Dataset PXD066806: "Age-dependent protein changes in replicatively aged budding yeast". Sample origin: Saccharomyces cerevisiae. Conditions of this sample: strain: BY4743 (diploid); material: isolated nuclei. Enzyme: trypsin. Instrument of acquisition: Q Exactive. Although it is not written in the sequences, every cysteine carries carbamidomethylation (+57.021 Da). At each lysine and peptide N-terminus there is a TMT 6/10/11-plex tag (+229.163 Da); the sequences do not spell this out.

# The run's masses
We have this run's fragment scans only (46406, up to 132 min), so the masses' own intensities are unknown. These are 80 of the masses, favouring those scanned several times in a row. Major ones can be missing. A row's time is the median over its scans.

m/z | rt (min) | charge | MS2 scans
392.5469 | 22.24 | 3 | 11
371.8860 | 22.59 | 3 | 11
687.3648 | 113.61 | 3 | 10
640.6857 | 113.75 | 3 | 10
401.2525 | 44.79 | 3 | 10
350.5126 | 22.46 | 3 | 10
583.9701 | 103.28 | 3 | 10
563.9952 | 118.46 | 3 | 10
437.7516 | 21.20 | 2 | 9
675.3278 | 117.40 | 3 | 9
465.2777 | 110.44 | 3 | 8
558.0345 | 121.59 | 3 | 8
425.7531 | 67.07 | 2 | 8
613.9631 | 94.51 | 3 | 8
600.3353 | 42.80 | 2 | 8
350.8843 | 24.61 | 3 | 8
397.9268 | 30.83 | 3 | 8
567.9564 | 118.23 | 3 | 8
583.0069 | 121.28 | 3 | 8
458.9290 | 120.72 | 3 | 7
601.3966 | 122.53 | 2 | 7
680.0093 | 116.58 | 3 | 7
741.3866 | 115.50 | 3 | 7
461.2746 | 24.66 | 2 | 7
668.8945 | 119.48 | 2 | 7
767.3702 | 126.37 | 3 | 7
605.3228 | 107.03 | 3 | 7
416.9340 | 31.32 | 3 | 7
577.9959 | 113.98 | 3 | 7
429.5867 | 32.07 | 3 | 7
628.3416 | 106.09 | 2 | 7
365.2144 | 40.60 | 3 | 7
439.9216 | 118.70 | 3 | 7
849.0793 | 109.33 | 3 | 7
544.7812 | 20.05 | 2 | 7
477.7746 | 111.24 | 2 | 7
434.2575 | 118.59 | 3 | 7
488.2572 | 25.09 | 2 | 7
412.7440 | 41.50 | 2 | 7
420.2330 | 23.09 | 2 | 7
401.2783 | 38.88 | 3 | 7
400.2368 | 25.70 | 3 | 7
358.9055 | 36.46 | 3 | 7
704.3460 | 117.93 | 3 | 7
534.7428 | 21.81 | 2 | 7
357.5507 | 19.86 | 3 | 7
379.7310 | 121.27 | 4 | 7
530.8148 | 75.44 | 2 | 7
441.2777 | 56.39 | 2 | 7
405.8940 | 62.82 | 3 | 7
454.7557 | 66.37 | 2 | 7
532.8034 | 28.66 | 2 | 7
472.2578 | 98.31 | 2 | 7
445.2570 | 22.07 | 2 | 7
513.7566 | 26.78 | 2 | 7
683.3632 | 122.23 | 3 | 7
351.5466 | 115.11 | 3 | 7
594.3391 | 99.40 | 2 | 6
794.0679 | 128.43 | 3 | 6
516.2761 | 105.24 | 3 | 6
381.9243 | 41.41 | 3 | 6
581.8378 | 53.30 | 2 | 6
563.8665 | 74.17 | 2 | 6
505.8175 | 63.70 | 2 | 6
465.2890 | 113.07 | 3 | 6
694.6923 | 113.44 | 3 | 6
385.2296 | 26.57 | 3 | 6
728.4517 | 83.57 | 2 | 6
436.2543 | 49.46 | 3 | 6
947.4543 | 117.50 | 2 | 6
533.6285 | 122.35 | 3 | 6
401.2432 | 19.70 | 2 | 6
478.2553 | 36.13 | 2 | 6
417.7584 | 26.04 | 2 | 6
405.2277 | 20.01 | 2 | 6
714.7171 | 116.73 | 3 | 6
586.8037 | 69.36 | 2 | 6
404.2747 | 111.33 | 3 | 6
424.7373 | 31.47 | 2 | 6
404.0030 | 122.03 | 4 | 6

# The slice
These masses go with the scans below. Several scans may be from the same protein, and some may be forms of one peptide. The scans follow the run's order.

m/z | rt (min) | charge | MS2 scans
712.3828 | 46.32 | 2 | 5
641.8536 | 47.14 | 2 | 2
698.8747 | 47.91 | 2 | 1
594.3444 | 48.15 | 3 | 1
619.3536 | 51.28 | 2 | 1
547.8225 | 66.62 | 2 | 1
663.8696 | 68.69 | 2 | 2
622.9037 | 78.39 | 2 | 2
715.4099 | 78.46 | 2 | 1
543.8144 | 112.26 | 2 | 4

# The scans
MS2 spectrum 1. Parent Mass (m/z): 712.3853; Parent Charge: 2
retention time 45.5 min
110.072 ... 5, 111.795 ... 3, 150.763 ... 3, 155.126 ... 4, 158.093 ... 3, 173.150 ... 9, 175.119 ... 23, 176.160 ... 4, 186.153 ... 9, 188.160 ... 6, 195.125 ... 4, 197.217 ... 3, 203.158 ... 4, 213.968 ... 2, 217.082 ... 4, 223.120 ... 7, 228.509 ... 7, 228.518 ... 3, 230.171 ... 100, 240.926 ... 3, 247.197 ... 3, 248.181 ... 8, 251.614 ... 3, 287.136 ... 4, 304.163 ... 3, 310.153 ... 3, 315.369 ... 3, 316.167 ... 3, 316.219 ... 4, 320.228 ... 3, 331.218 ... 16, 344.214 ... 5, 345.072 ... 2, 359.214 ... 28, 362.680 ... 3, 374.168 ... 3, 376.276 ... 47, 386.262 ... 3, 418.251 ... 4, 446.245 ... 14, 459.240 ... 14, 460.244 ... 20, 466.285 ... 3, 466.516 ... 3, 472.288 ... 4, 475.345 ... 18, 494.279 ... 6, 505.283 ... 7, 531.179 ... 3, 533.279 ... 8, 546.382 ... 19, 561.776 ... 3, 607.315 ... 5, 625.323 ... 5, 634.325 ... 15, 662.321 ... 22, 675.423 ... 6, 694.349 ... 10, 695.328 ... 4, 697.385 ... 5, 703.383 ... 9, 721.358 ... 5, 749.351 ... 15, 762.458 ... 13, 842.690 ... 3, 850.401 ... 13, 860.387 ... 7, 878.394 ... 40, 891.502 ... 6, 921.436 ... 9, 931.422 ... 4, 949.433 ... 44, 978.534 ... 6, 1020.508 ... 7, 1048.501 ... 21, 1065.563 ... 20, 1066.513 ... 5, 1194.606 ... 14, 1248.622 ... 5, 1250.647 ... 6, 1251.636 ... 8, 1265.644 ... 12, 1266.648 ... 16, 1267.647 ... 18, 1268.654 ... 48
Best match: ESSESEAVK (0.99)
Source protein: Proteasome-interacting protein CIC1 (CIC1, P38779)
Peak annotations: [(217.082, "int. SE"), (230.171, "tag ion"), (331.218, "a1"), (359.214, "b1"), (376.276, "y1"), (418.251, "a2"), (446.245, "b2"), (475.345, "y2"), (505.283, "a3"), (533.279, "b3"), (546.382, "y3"), (634.325, "a4"), (662.321, "b4"), (675.423, "y4"), (703.383, "prec-H2O++"), (721.358, "a5"), (749.351, "b5"), (762.458, "y5"), (850.401, "a6"), (860.387, "b6-H2O"), (878.394, "b6"), (891.502, "y6"), (921.436, "a7"), (931.422, "b7-H2O"), (949.433, "b7"), (978.534, "y7"), (1020.508, "a8"), (1048.501, "b8"), (1065.563, "y8")]

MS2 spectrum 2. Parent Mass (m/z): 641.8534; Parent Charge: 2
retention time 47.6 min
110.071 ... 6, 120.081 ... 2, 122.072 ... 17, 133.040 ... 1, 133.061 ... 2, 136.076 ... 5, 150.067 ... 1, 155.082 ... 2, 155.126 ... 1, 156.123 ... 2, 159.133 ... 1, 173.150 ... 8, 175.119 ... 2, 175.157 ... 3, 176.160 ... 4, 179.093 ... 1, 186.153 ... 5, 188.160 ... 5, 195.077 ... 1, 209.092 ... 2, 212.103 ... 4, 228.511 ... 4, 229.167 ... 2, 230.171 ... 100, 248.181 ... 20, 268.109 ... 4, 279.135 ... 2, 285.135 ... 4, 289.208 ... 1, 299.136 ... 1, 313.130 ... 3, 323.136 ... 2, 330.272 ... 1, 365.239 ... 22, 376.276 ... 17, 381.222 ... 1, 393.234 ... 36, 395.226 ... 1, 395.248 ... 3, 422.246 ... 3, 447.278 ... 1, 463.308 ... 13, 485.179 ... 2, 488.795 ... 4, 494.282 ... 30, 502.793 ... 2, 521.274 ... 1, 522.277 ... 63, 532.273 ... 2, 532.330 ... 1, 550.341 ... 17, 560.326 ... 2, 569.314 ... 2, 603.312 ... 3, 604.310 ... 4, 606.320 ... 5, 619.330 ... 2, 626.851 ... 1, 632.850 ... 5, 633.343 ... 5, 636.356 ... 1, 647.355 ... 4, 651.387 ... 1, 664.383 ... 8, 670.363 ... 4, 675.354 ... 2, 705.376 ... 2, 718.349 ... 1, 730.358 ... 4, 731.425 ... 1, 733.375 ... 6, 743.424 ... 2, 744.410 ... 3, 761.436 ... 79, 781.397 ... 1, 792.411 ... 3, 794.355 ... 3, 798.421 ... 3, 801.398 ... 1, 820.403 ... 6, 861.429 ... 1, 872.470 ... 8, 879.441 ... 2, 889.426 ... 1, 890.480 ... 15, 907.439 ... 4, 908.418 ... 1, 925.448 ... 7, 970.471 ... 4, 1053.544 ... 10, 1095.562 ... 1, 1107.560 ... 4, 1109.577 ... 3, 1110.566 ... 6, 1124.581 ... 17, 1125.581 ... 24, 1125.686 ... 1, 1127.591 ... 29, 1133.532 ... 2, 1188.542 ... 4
Best match: YEPNSSK (0.99)
Source protein: Plasma membrane-associated coenzyme Q6 reductase PGA3 (PGA3, Q12746)
Peak annotations: [(136.076, "imm. Y"), (212.103, "int. PN"), (230.171, "tag ion"), (299.136, "int. PNS"), (365.239, "a1"), (376.276, "y1"), (381.222, "y5++"), (393.234, "b1"), (463.308, "y2"), (494.282, "a2"), (522.277, "b2"), (532.330, "y3-H2O"), (550.341, "y3"), (619.330, "b3"), (632.850, "prec-H2O++"), (633.343, "prec-NH3++"), (647.355, "y4-NH3"), (664.383, "y4"), (705.376, "a4"), (733.375, "b4"), (743.424, "y5-H2O"), (744.410, "y5-NH3"), (761.436, "y5"), (792.411, "a5"), (820.403, "b5"), (872.470, "y6-H2O"), (879.441, "a6"), (889.426, "b6-H2O"), (890.480, "y6"), (907.439, "b6")]

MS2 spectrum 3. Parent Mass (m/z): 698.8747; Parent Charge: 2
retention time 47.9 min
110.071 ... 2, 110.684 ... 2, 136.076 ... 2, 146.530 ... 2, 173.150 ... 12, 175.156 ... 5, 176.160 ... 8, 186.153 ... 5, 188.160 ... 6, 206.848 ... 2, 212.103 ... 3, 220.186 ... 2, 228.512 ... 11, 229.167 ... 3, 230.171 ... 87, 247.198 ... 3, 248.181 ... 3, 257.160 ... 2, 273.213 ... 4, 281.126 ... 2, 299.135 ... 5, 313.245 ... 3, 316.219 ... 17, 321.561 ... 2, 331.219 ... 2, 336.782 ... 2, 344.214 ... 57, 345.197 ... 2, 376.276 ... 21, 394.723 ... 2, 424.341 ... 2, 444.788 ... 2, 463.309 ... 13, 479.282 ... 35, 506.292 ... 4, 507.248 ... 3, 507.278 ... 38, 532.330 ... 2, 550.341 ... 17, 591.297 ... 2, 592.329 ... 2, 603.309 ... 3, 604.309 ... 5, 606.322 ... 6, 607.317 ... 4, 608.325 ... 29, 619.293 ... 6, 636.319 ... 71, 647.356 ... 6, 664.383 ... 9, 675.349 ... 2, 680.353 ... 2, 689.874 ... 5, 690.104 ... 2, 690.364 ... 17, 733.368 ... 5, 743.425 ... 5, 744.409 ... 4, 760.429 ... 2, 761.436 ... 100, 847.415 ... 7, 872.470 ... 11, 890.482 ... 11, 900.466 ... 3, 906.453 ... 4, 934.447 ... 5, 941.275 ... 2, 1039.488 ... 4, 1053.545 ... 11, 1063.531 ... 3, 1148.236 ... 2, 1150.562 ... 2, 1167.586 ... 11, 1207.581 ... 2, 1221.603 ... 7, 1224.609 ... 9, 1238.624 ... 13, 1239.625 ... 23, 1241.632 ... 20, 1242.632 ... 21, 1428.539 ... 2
Relative to scan 2, the neutral mass is about 114.04 Da heavier. Shared peaks include that scan's y1, y2, y3, y4, y5 and y6. Shifted by that mass: scan 2's b1 to 507.278 (b2 here), b2 to 636.319 (b3 here), b3 to 733.368 (b4 here), b4 to 847.415 (b5 here), b5 to 934.447 (b6 here).
Best match: NYEPNSSK (0.99)
Source protein: Plasma membrane-associated coenzyme Q6 reductase PGA3 (PGA3, Q12746)
Peak annotations: [(136.076, "imm. Y"), (212.103, "int. PN"), (230.171, "tag ion"), (281.126, "int. PNS-H2O"), (299.135, "int. PNS"), (316.219, "a1"), (344.214, "b1"), (376.276, "y1"), (463.309, "y2"), (479.282, "a2"), (507.278, "b2"), (532.330, "y3-H2O"), (550.341, "y3"), (608.325, "a3"), (619.293, "b3-NH3"), (636.319, "b3"), (647.356, "y4-NH3"), (664.383, "y4"), (689.874, "prec-H2O++"), (690.364, "prec-NH3++"), (733.368, "b4"), (743.425, "y5-H2O"), (744.409, "y5-NH3"), (761.436, "y5"), (847.415, "b5"), (872.470, "y6-H2O"), (890.482, "y6"), (906.453, "a6"), (934.447, "b6"), (1053.545, "y7")]

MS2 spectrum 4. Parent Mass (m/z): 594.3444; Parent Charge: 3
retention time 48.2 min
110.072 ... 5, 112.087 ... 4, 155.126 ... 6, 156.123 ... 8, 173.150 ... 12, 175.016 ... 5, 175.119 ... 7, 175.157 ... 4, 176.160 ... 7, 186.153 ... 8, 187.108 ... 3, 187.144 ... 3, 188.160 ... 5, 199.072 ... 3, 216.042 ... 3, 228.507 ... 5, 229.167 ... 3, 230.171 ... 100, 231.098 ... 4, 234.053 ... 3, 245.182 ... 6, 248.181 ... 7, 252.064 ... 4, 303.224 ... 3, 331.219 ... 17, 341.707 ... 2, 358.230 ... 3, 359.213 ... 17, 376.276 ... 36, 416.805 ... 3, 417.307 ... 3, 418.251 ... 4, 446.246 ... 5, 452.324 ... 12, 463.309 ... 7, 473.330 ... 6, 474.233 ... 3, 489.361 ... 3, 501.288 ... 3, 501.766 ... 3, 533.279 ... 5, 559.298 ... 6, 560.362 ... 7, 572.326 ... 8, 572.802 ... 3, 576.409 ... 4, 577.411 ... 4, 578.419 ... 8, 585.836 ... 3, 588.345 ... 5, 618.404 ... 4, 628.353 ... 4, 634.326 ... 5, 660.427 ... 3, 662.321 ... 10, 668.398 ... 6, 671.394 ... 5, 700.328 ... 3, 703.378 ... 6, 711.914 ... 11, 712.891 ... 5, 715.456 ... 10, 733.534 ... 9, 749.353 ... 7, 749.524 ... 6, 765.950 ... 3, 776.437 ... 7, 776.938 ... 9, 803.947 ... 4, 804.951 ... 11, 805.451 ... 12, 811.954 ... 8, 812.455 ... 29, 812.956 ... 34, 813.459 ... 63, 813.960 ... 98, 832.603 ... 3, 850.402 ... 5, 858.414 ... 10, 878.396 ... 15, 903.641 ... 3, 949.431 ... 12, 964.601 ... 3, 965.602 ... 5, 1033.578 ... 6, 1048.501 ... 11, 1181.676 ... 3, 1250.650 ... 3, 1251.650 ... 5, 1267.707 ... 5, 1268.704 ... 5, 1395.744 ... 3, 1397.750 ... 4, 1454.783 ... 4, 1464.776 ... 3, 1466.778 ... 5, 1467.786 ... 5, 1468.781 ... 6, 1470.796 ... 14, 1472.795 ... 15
Relative to scan 1, this peptide measures about 357.26 Da heavier. The peaks in common include that scan's b2, b3, b4, b5, b6, b7, b8 and y1. Moved by the same mass: scan 1's y2 to 832.603 (y3 here), y3 to 903.641 (y4 here).
Best match: ESSESEAVKK (0.99)
Source protein: Proteasome-interacting protein CIC1 (CIC1, P38779)
Peak annotations: [(230.171, "tag ion"), (331.219, "a1"), (359.213, "b1"), (376.276, "y1"), (416.805, "y3++"), (418.251, "a2"), (446.246, "b2"), (452.324, "y4++"), (533.279, "b3"), (560.362, "y6++"), (588.345, "prec-H2O+++"), (634.326, "a4"), (662.321, "b4"), (668.398, "y8++"), (703.378, "b9++"), (711.914, "y9++"), (733.534, "y2"), (749.353, "b5"), (832.603, "y3"), (850.402, "a6"), (878.396, "b6"), (903.641, "y4"), (949.431, "b7"), (1048.501, "b8")]

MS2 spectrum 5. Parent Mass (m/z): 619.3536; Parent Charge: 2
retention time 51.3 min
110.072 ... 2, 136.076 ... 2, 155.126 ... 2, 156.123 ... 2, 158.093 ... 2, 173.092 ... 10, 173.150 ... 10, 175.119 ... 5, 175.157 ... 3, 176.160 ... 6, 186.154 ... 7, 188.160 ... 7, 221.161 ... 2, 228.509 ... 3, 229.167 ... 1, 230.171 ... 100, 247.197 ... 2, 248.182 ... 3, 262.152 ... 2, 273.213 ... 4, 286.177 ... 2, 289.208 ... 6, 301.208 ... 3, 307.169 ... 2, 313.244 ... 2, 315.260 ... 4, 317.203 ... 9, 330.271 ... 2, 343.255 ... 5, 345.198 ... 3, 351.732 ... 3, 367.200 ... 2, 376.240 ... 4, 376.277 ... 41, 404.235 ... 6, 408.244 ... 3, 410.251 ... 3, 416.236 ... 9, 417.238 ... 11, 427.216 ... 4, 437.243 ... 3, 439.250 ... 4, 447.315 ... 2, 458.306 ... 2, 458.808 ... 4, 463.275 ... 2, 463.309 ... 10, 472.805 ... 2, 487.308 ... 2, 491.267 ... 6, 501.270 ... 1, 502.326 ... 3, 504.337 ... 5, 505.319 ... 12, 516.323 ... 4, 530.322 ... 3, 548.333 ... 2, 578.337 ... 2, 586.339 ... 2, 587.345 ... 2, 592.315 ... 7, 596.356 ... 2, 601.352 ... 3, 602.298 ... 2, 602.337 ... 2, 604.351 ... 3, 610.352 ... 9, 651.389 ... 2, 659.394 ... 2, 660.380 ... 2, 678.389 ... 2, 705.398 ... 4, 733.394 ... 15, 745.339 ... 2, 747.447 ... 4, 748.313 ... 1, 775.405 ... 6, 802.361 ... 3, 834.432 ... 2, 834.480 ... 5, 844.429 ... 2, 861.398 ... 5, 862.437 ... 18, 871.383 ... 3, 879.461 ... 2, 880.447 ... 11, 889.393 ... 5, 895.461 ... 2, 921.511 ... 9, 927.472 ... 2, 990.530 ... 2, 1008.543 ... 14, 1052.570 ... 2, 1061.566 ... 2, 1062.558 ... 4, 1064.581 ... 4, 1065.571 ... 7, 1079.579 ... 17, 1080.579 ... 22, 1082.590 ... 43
Best match: SSSELEK (0.85)
Source protein: Proteasome-interacting protein CIC1 (CIC1, P38779)
Peak annotations: [(230.171, "tag ion"), (289.208, "a1"), (317.203, "b1"), (376.240, "a2"), (376.277, "y1"), (404.235, "b2"), (463.275, "a3"), (487.308, "y2-H2O"), (491.267, "b3"), (505.319, "y2"), (602.298, "b4-H2O"), (610.352, "prec-H2O++"), (705.398, "a5"), (733.394, "b5"), (747.447, "y4"), (834.480, "y5"), (844.429, "b6-H2O"), (862.437, "b6"), (921.511, "y6")]

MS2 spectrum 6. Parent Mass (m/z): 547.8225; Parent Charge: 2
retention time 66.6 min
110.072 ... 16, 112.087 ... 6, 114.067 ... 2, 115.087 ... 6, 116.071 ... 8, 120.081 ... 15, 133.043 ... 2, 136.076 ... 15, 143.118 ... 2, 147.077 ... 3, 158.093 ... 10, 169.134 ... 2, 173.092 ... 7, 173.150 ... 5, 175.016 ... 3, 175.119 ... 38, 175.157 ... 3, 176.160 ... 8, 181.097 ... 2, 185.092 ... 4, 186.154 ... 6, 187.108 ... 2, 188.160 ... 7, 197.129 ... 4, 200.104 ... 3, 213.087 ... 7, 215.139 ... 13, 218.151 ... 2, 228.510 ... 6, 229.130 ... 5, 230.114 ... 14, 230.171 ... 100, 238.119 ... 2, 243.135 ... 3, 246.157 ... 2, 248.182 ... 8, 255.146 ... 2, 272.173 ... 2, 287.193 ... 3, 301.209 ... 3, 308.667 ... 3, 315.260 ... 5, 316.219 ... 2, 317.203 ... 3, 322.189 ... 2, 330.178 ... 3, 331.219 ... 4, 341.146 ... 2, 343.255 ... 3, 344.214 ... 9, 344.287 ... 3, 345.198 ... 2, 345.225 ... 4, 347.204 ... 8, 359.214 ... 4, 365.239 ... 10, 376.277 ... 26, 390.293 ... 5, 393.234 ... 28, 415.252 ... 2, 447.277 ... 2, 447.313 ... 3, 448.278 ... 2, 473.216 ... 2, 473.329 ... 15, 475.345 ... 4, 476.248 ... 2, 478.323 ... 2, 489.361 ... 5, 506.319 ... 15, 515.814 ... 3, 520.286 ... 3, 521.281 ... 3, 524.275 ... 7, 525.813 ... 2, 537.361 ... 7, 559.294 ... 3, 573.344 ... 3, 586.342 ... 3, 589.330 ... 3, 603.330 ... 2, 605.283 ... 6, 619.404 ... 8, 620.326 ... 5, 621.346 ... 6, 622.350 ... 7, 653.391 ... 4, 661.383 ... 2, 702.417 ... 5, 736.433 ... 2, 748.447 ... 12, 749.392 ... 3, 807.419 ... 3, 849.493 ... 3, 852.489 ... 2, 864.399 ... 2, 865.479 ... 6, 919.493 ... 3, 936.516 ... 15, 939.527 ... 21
Best match: YIIETAR (0.90)
Source protein: N-glycosylase/DNA lyase (OGG1, P53397)
Peak annotations: [(112.087, "imm. R-NH3"), (136.076, "imm. Y"), (158.093, "y1-NH3"), (175.119, "y1"), (229.130, "y2-NH3"), (230.114, "y4-NH3++"), (230.171, "tag ion"), (246.157, "y2"), (330.178, "y3-NH3"), (347.204, "y3"), (365.239, "a1"), (393.234, "b1"), (476.248, "y4"), (478.323, "a2"), (506.319, "b2"), (589.330, "y5"), (619.404, "b3"), (702.417, "y6"), (748.447, "b4"), (849.493, "b5")]

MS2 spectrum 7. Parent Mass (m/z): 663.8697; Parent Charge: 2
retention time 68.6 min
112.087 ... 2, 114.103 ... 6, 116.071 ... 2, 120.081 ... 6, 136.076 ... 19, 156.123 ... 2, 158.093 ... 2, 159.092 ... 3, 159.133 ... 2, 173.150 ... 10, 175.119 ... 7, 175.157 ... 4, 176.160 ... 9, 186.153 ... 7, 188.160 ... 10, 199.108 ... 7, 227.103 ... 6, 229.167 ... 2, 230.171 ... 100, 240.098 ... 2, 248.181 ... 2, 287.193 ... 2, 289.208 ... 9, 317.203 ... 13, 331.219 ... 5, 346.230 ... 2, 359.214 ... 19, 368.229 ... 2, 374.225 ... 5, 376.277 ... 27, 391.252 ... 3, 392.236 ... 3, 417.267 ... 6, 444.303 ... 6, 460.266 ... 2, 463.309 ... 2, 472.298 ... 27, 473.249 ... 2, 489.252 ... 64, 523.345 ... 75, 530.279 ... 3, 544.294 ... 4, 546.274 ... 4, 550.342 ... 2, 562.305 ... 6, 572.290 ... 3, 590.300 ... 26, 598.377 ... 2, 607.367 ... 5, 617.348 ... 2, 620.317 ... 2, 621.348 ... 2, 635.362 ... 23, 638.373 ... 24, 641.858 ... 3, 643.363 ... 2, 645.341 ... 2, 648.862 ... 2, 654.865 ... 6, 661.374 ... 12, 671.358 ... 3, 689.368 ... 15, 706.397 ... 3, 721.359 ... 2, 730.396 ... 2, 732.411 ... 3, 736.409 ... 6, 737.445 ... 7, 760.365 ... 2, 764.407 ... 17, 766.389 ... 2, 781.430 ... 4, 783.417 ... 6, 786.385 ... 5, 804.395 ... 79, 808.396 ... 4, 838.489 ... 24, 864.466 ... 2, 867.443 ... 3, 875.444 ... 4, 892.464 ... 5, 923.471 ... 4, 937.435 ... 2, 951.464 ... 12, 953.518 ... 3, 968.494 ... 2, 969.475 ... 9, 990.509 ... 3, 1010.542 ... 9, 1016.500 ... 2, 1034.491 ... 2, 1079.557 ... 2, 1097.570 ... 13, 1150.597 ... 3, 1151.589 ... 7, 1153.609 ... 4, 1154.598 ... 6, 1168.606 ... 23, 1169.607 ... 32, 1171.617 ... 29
Best match: SGDTVDFK (0.99)
Source protein: Plasma membrane-associated coenzyme Q6 reductase PGA3 (PGA3, Q12746)
Peak annotations: [(120.081, "imm. F"), (230.171, "tag ion"), (289.208, "a1"), (317.203, "b1"), (346.230, "a2"), (374.225, "b2"), (376.277, "y1"), (489.252, "b3"), (523.345, "y2"), (562.305, "a4"), (572.290, "b4-H2O"), (590.300, "b4"), (621.348, "y3-NH3"), (638.373, "y3"), (654.865, "prec-H2O++"), (661.374, "a5"), (671.358, "b5-H2O"), (689.368, "b5"), (737.445, "y4"), (786.385, "b6-H2O"), (804.395, "b6"), (838.489, "y5"), (923.471, "a7"), (951.464, "b7"), (953.518, "y6"), (1010.542, "y7")]

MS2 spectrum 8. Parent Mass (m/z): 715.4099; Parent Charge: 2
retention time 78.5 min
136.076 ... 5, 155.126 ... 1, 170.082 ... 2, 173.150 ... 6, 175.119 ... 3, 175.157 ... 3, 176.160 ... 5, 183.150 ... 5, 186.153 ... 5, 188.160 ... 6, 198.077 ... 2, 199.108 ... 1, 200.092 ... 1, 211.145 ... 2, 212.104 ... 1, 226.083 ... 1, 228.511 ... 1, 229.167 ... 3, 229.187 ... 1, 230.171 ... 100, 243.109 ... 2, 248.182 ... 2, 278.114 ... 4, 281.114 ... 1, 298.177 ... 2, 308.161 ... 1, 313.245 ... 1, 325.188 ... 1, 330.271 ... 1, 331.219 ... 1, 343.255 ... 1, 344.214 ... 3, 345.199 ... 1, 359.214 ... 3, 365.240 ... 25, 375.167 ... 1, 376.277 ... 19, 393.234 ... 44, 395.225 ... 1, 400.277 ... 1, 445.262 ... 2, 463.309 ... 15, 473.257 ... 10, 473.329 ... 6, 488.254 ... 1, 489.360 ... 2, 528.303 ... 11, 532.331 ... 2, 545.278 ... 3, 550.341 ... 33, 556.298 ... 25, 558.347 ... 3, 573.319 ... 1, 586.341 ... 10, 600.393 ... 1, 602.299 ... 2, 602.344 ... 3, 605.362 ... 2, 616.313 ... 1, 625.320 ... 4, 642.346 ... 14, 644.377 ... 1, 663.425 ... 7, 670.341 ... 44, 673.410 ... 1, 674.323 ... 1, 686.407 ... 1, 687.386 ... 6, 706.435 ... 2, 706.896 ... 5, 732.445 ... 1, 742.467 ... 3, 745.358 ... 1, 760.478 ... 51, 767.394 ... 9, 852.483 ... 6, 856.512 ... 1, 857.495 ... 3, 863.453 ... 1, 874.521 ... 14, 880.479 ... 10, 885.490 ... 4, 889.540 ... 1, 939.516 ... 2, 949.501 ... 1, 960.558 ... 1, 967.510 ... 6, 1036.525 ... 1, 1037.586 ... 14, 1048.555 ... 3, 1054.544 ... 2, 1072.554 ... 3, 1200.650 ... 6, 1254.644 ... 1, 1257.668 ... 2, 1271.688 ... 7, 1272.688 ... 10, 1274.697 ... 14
Best match: YYNPISSK (0.99)
Source protein: Plasma membrane-associated coenzyme Q6 reductase PGA3 (PGA3, Q12746)
Peak annotations: [(136.076, "imm. Y"), (183.150, "int. PI-CO"), (211.145, "int. PI"), (212.104, "int. NP"), (230.171, "tag ion"), (278.114, "int. YN"), (298.177, "int. PIS"), (325.188, "int. NPI"), (365.240, "a1"), (375.167, "int. YNP"), (376.277, "y1"), (393.234, "b1"), (463.309, "y2"), (488.254, "int. YNPI"), (528.303, "a2"), (532.331, "y3-H2O"), (550.341, "y3"), (556.298, "b2"), (642.346, "a3"), (663.425, "y4"), (670.341, "b3"), (706.896, "prec-NH3++"), (742.467, "y5-H2O"), (760.478, "y5"), (767.394, "b4"), (852.483, "a5"), (856.512, "y6-H2O"), (857.495, "y6-NH3"), (863.453, "b5-NH3"), (874.521, "y6"), (880.479, "b5"), (939.516, "a6"), (949.501, "b6-H2O"), (967.510, "b6"), (1036.525, "b7-H2O"), (1037.586, "y7"), (1054.544, "b7")]

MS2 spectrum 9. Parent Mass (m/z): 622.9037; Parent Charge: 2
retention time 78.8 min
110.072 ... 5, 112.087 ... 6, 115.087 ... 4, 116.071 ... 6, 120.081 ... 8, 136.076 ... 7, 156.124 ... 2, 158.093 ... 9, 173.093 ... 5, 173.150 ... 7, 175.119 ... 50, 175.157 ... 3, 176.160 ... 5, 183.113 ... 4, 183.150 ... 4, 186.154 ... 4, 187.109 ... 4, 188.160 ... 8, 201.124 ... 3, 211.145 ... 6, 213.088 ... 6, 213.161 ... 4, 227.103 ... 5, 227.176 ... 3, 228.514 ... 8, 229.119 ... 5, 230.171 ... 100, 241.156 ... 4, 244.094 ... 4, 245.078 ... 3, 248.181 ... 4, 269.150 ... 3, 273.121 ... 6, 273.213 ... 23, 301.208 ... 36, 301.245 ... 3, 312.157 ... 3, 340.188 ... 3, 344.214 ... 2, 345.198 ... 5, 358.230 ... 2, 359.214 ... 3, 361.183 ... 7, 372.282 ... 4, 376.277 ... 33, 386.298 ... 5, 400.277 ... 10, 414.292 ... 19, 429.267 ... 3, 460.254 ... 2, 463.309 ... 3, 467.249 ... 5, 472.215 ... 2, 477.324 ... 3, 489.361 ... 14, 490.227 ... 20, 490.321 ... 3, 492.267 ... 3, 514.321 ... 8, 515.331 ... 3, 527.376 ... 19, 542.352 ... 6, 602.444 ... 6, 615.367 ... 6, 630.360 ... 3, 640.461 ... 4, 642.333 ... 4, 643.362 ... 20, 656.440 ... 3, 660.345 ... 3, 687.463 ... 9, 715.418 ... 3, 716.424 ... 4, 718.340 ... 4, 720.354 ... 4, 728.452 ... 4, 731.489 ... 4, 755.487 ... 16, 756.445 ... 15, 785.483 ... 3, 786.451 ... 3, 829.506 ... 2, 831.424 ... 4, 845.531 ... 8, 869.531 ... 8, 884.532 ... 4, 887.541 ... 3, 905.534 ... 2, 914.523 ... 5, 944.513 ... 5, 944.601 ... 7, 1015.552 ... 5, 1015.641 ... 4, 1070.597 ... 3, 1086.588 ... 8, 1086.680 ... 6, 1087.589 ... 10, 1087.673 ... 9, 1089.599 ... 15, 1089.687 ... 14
Best match: AVNELIK (0.98)
Source protein: Proteasome-interacting protein CIC1 (CIC1, P38779)
Peak annotations: [(230.171, "tag ion"), (273.213, "a1"), (301.208, "b1"), (372.282, "a2"), (376.277, "y1"), (400.277, "b2"), (489.361, "y2"), (514.321, "b3"), (602.444, "y3"), (615.367, "a4"), (643.362, "b4"), (728.452, "a5"), (731.489, "y4"), (756.445, "b5"), (845.531, "y5"), (869.531, "b6"), (944.601, "y6")]
Likely interfering peptide: ALIIDEADR, 2+, precursor 622.86. Ions: y1 175.119, y3 361.183, b2 414.292, y4 490.227, b3 527.376, b4 640.461, y6 718.340, b5 755.487, y7 831.424, b6 884.532, y8 944.513, b8 1070.597

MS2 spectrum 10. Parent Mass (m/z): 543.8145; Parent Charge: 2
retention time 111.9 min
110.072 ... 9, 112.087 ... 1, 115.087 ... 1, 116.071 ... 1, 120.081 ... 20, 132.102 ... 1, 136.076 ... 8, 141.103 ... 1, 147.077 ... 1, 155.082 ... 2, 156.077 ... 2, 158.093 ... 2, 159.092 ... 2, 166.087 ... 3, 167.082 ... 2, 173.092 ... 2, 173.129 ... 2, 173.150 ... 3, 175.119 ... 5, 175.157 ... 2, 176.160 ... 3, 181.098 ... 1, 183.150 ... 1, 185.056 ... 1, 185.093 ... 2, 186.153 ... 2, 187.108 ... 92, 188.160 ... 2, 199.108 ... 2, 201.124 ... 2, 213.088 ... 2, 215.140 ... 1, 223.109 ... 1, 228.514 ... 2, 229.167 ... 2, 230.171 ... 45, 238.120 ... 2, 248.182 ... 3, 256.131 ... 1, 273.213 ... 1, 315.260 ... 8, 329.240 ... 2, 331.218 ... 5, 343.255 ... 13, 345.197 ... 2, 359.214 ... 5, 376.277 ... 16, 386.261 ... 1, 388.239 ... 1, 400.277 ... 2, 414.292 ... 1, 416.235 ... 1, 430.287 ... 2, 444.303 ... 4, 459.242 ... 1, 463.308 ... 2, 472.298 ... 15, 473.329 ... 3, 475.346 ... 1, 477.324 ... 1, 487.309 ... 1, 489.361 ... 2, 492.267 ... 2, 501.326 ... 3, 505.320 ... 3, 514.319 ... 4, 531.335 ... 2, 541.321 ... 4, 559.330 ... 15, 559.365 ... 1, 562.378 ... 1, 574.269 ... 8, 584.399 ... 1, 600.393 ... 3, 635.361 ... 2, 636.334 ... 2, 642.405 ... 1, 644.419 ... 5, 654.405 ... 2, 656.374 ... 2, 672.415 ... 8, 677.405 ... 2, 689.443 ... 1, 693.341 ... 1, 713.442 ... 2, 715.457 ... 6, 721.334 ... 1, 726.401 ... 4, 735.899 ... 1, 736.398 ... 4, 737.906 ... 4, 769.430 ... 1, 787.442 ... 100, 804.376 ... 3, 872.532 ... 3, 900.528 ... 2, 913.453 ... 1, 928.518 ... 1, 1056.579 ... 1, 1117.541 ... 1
Best match: LESLDIPA (0.95)
Source protein: Plasma membrane-associated coenzyme Q6 reductase PGA3 (PGA3, Q12746)
Peak annotations: [(173.129, "int. SL-CO"), (187.108, "y2"), (201.124, "int. SL"), (230.171, "tag ion"), (315.260, "a1"), (343.255, "b1"), (444.303, "a2"), (472.298, "b2"), (531.335, "a3"), (541.321, "b3-H2O"), (559.330, "b3"), (644.419, "a4"), (654.405, "b4-H2O"), (672.415, "b4"), (769.430, "b5-H2O"), (787.442, "b5"), (872.532, "a6"), (900.528, "b6")]

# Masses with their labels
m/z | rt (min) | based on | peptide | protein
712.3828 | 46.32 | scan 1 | ESSESEAVK | CIC1
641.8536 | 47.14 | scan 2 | YEPNSSK | PGA3
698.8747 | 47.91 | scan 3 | NYEPNSSK | PGA3
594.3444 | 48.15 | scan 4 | ESSESEAVKK | CIC1
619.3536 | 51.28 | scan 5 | SSSELEK | CIC1
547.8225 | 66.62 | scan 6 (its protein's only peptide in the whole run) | YIIETAR | OGG1 (rests on one peptide)
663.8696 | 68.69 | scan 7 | SGDTVDFK | PGA3
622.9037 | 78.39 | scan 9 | AVNELIK | CIC1
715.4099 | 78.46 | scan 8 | YYNPISSK | PGA3
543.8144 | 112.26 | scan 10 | LESLDIPA | PGA3

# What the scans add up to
- Scans 1, 4, 5 and 9: 4 peptides of Proteasome-interacting protein CIC1 (CIC1, P38779). These scans cover residues 40-46 and 357-373 of its 376 residues.
- Scans 2, 3, 7, 8 and 10: 5 peptides of Plasma membrane-associated coenzyme Q6 reductase PGA3 (PGA3, Q12746). These scans cover residues 98-105, 123-130, 157-164 and 171-178 of its 312 residues.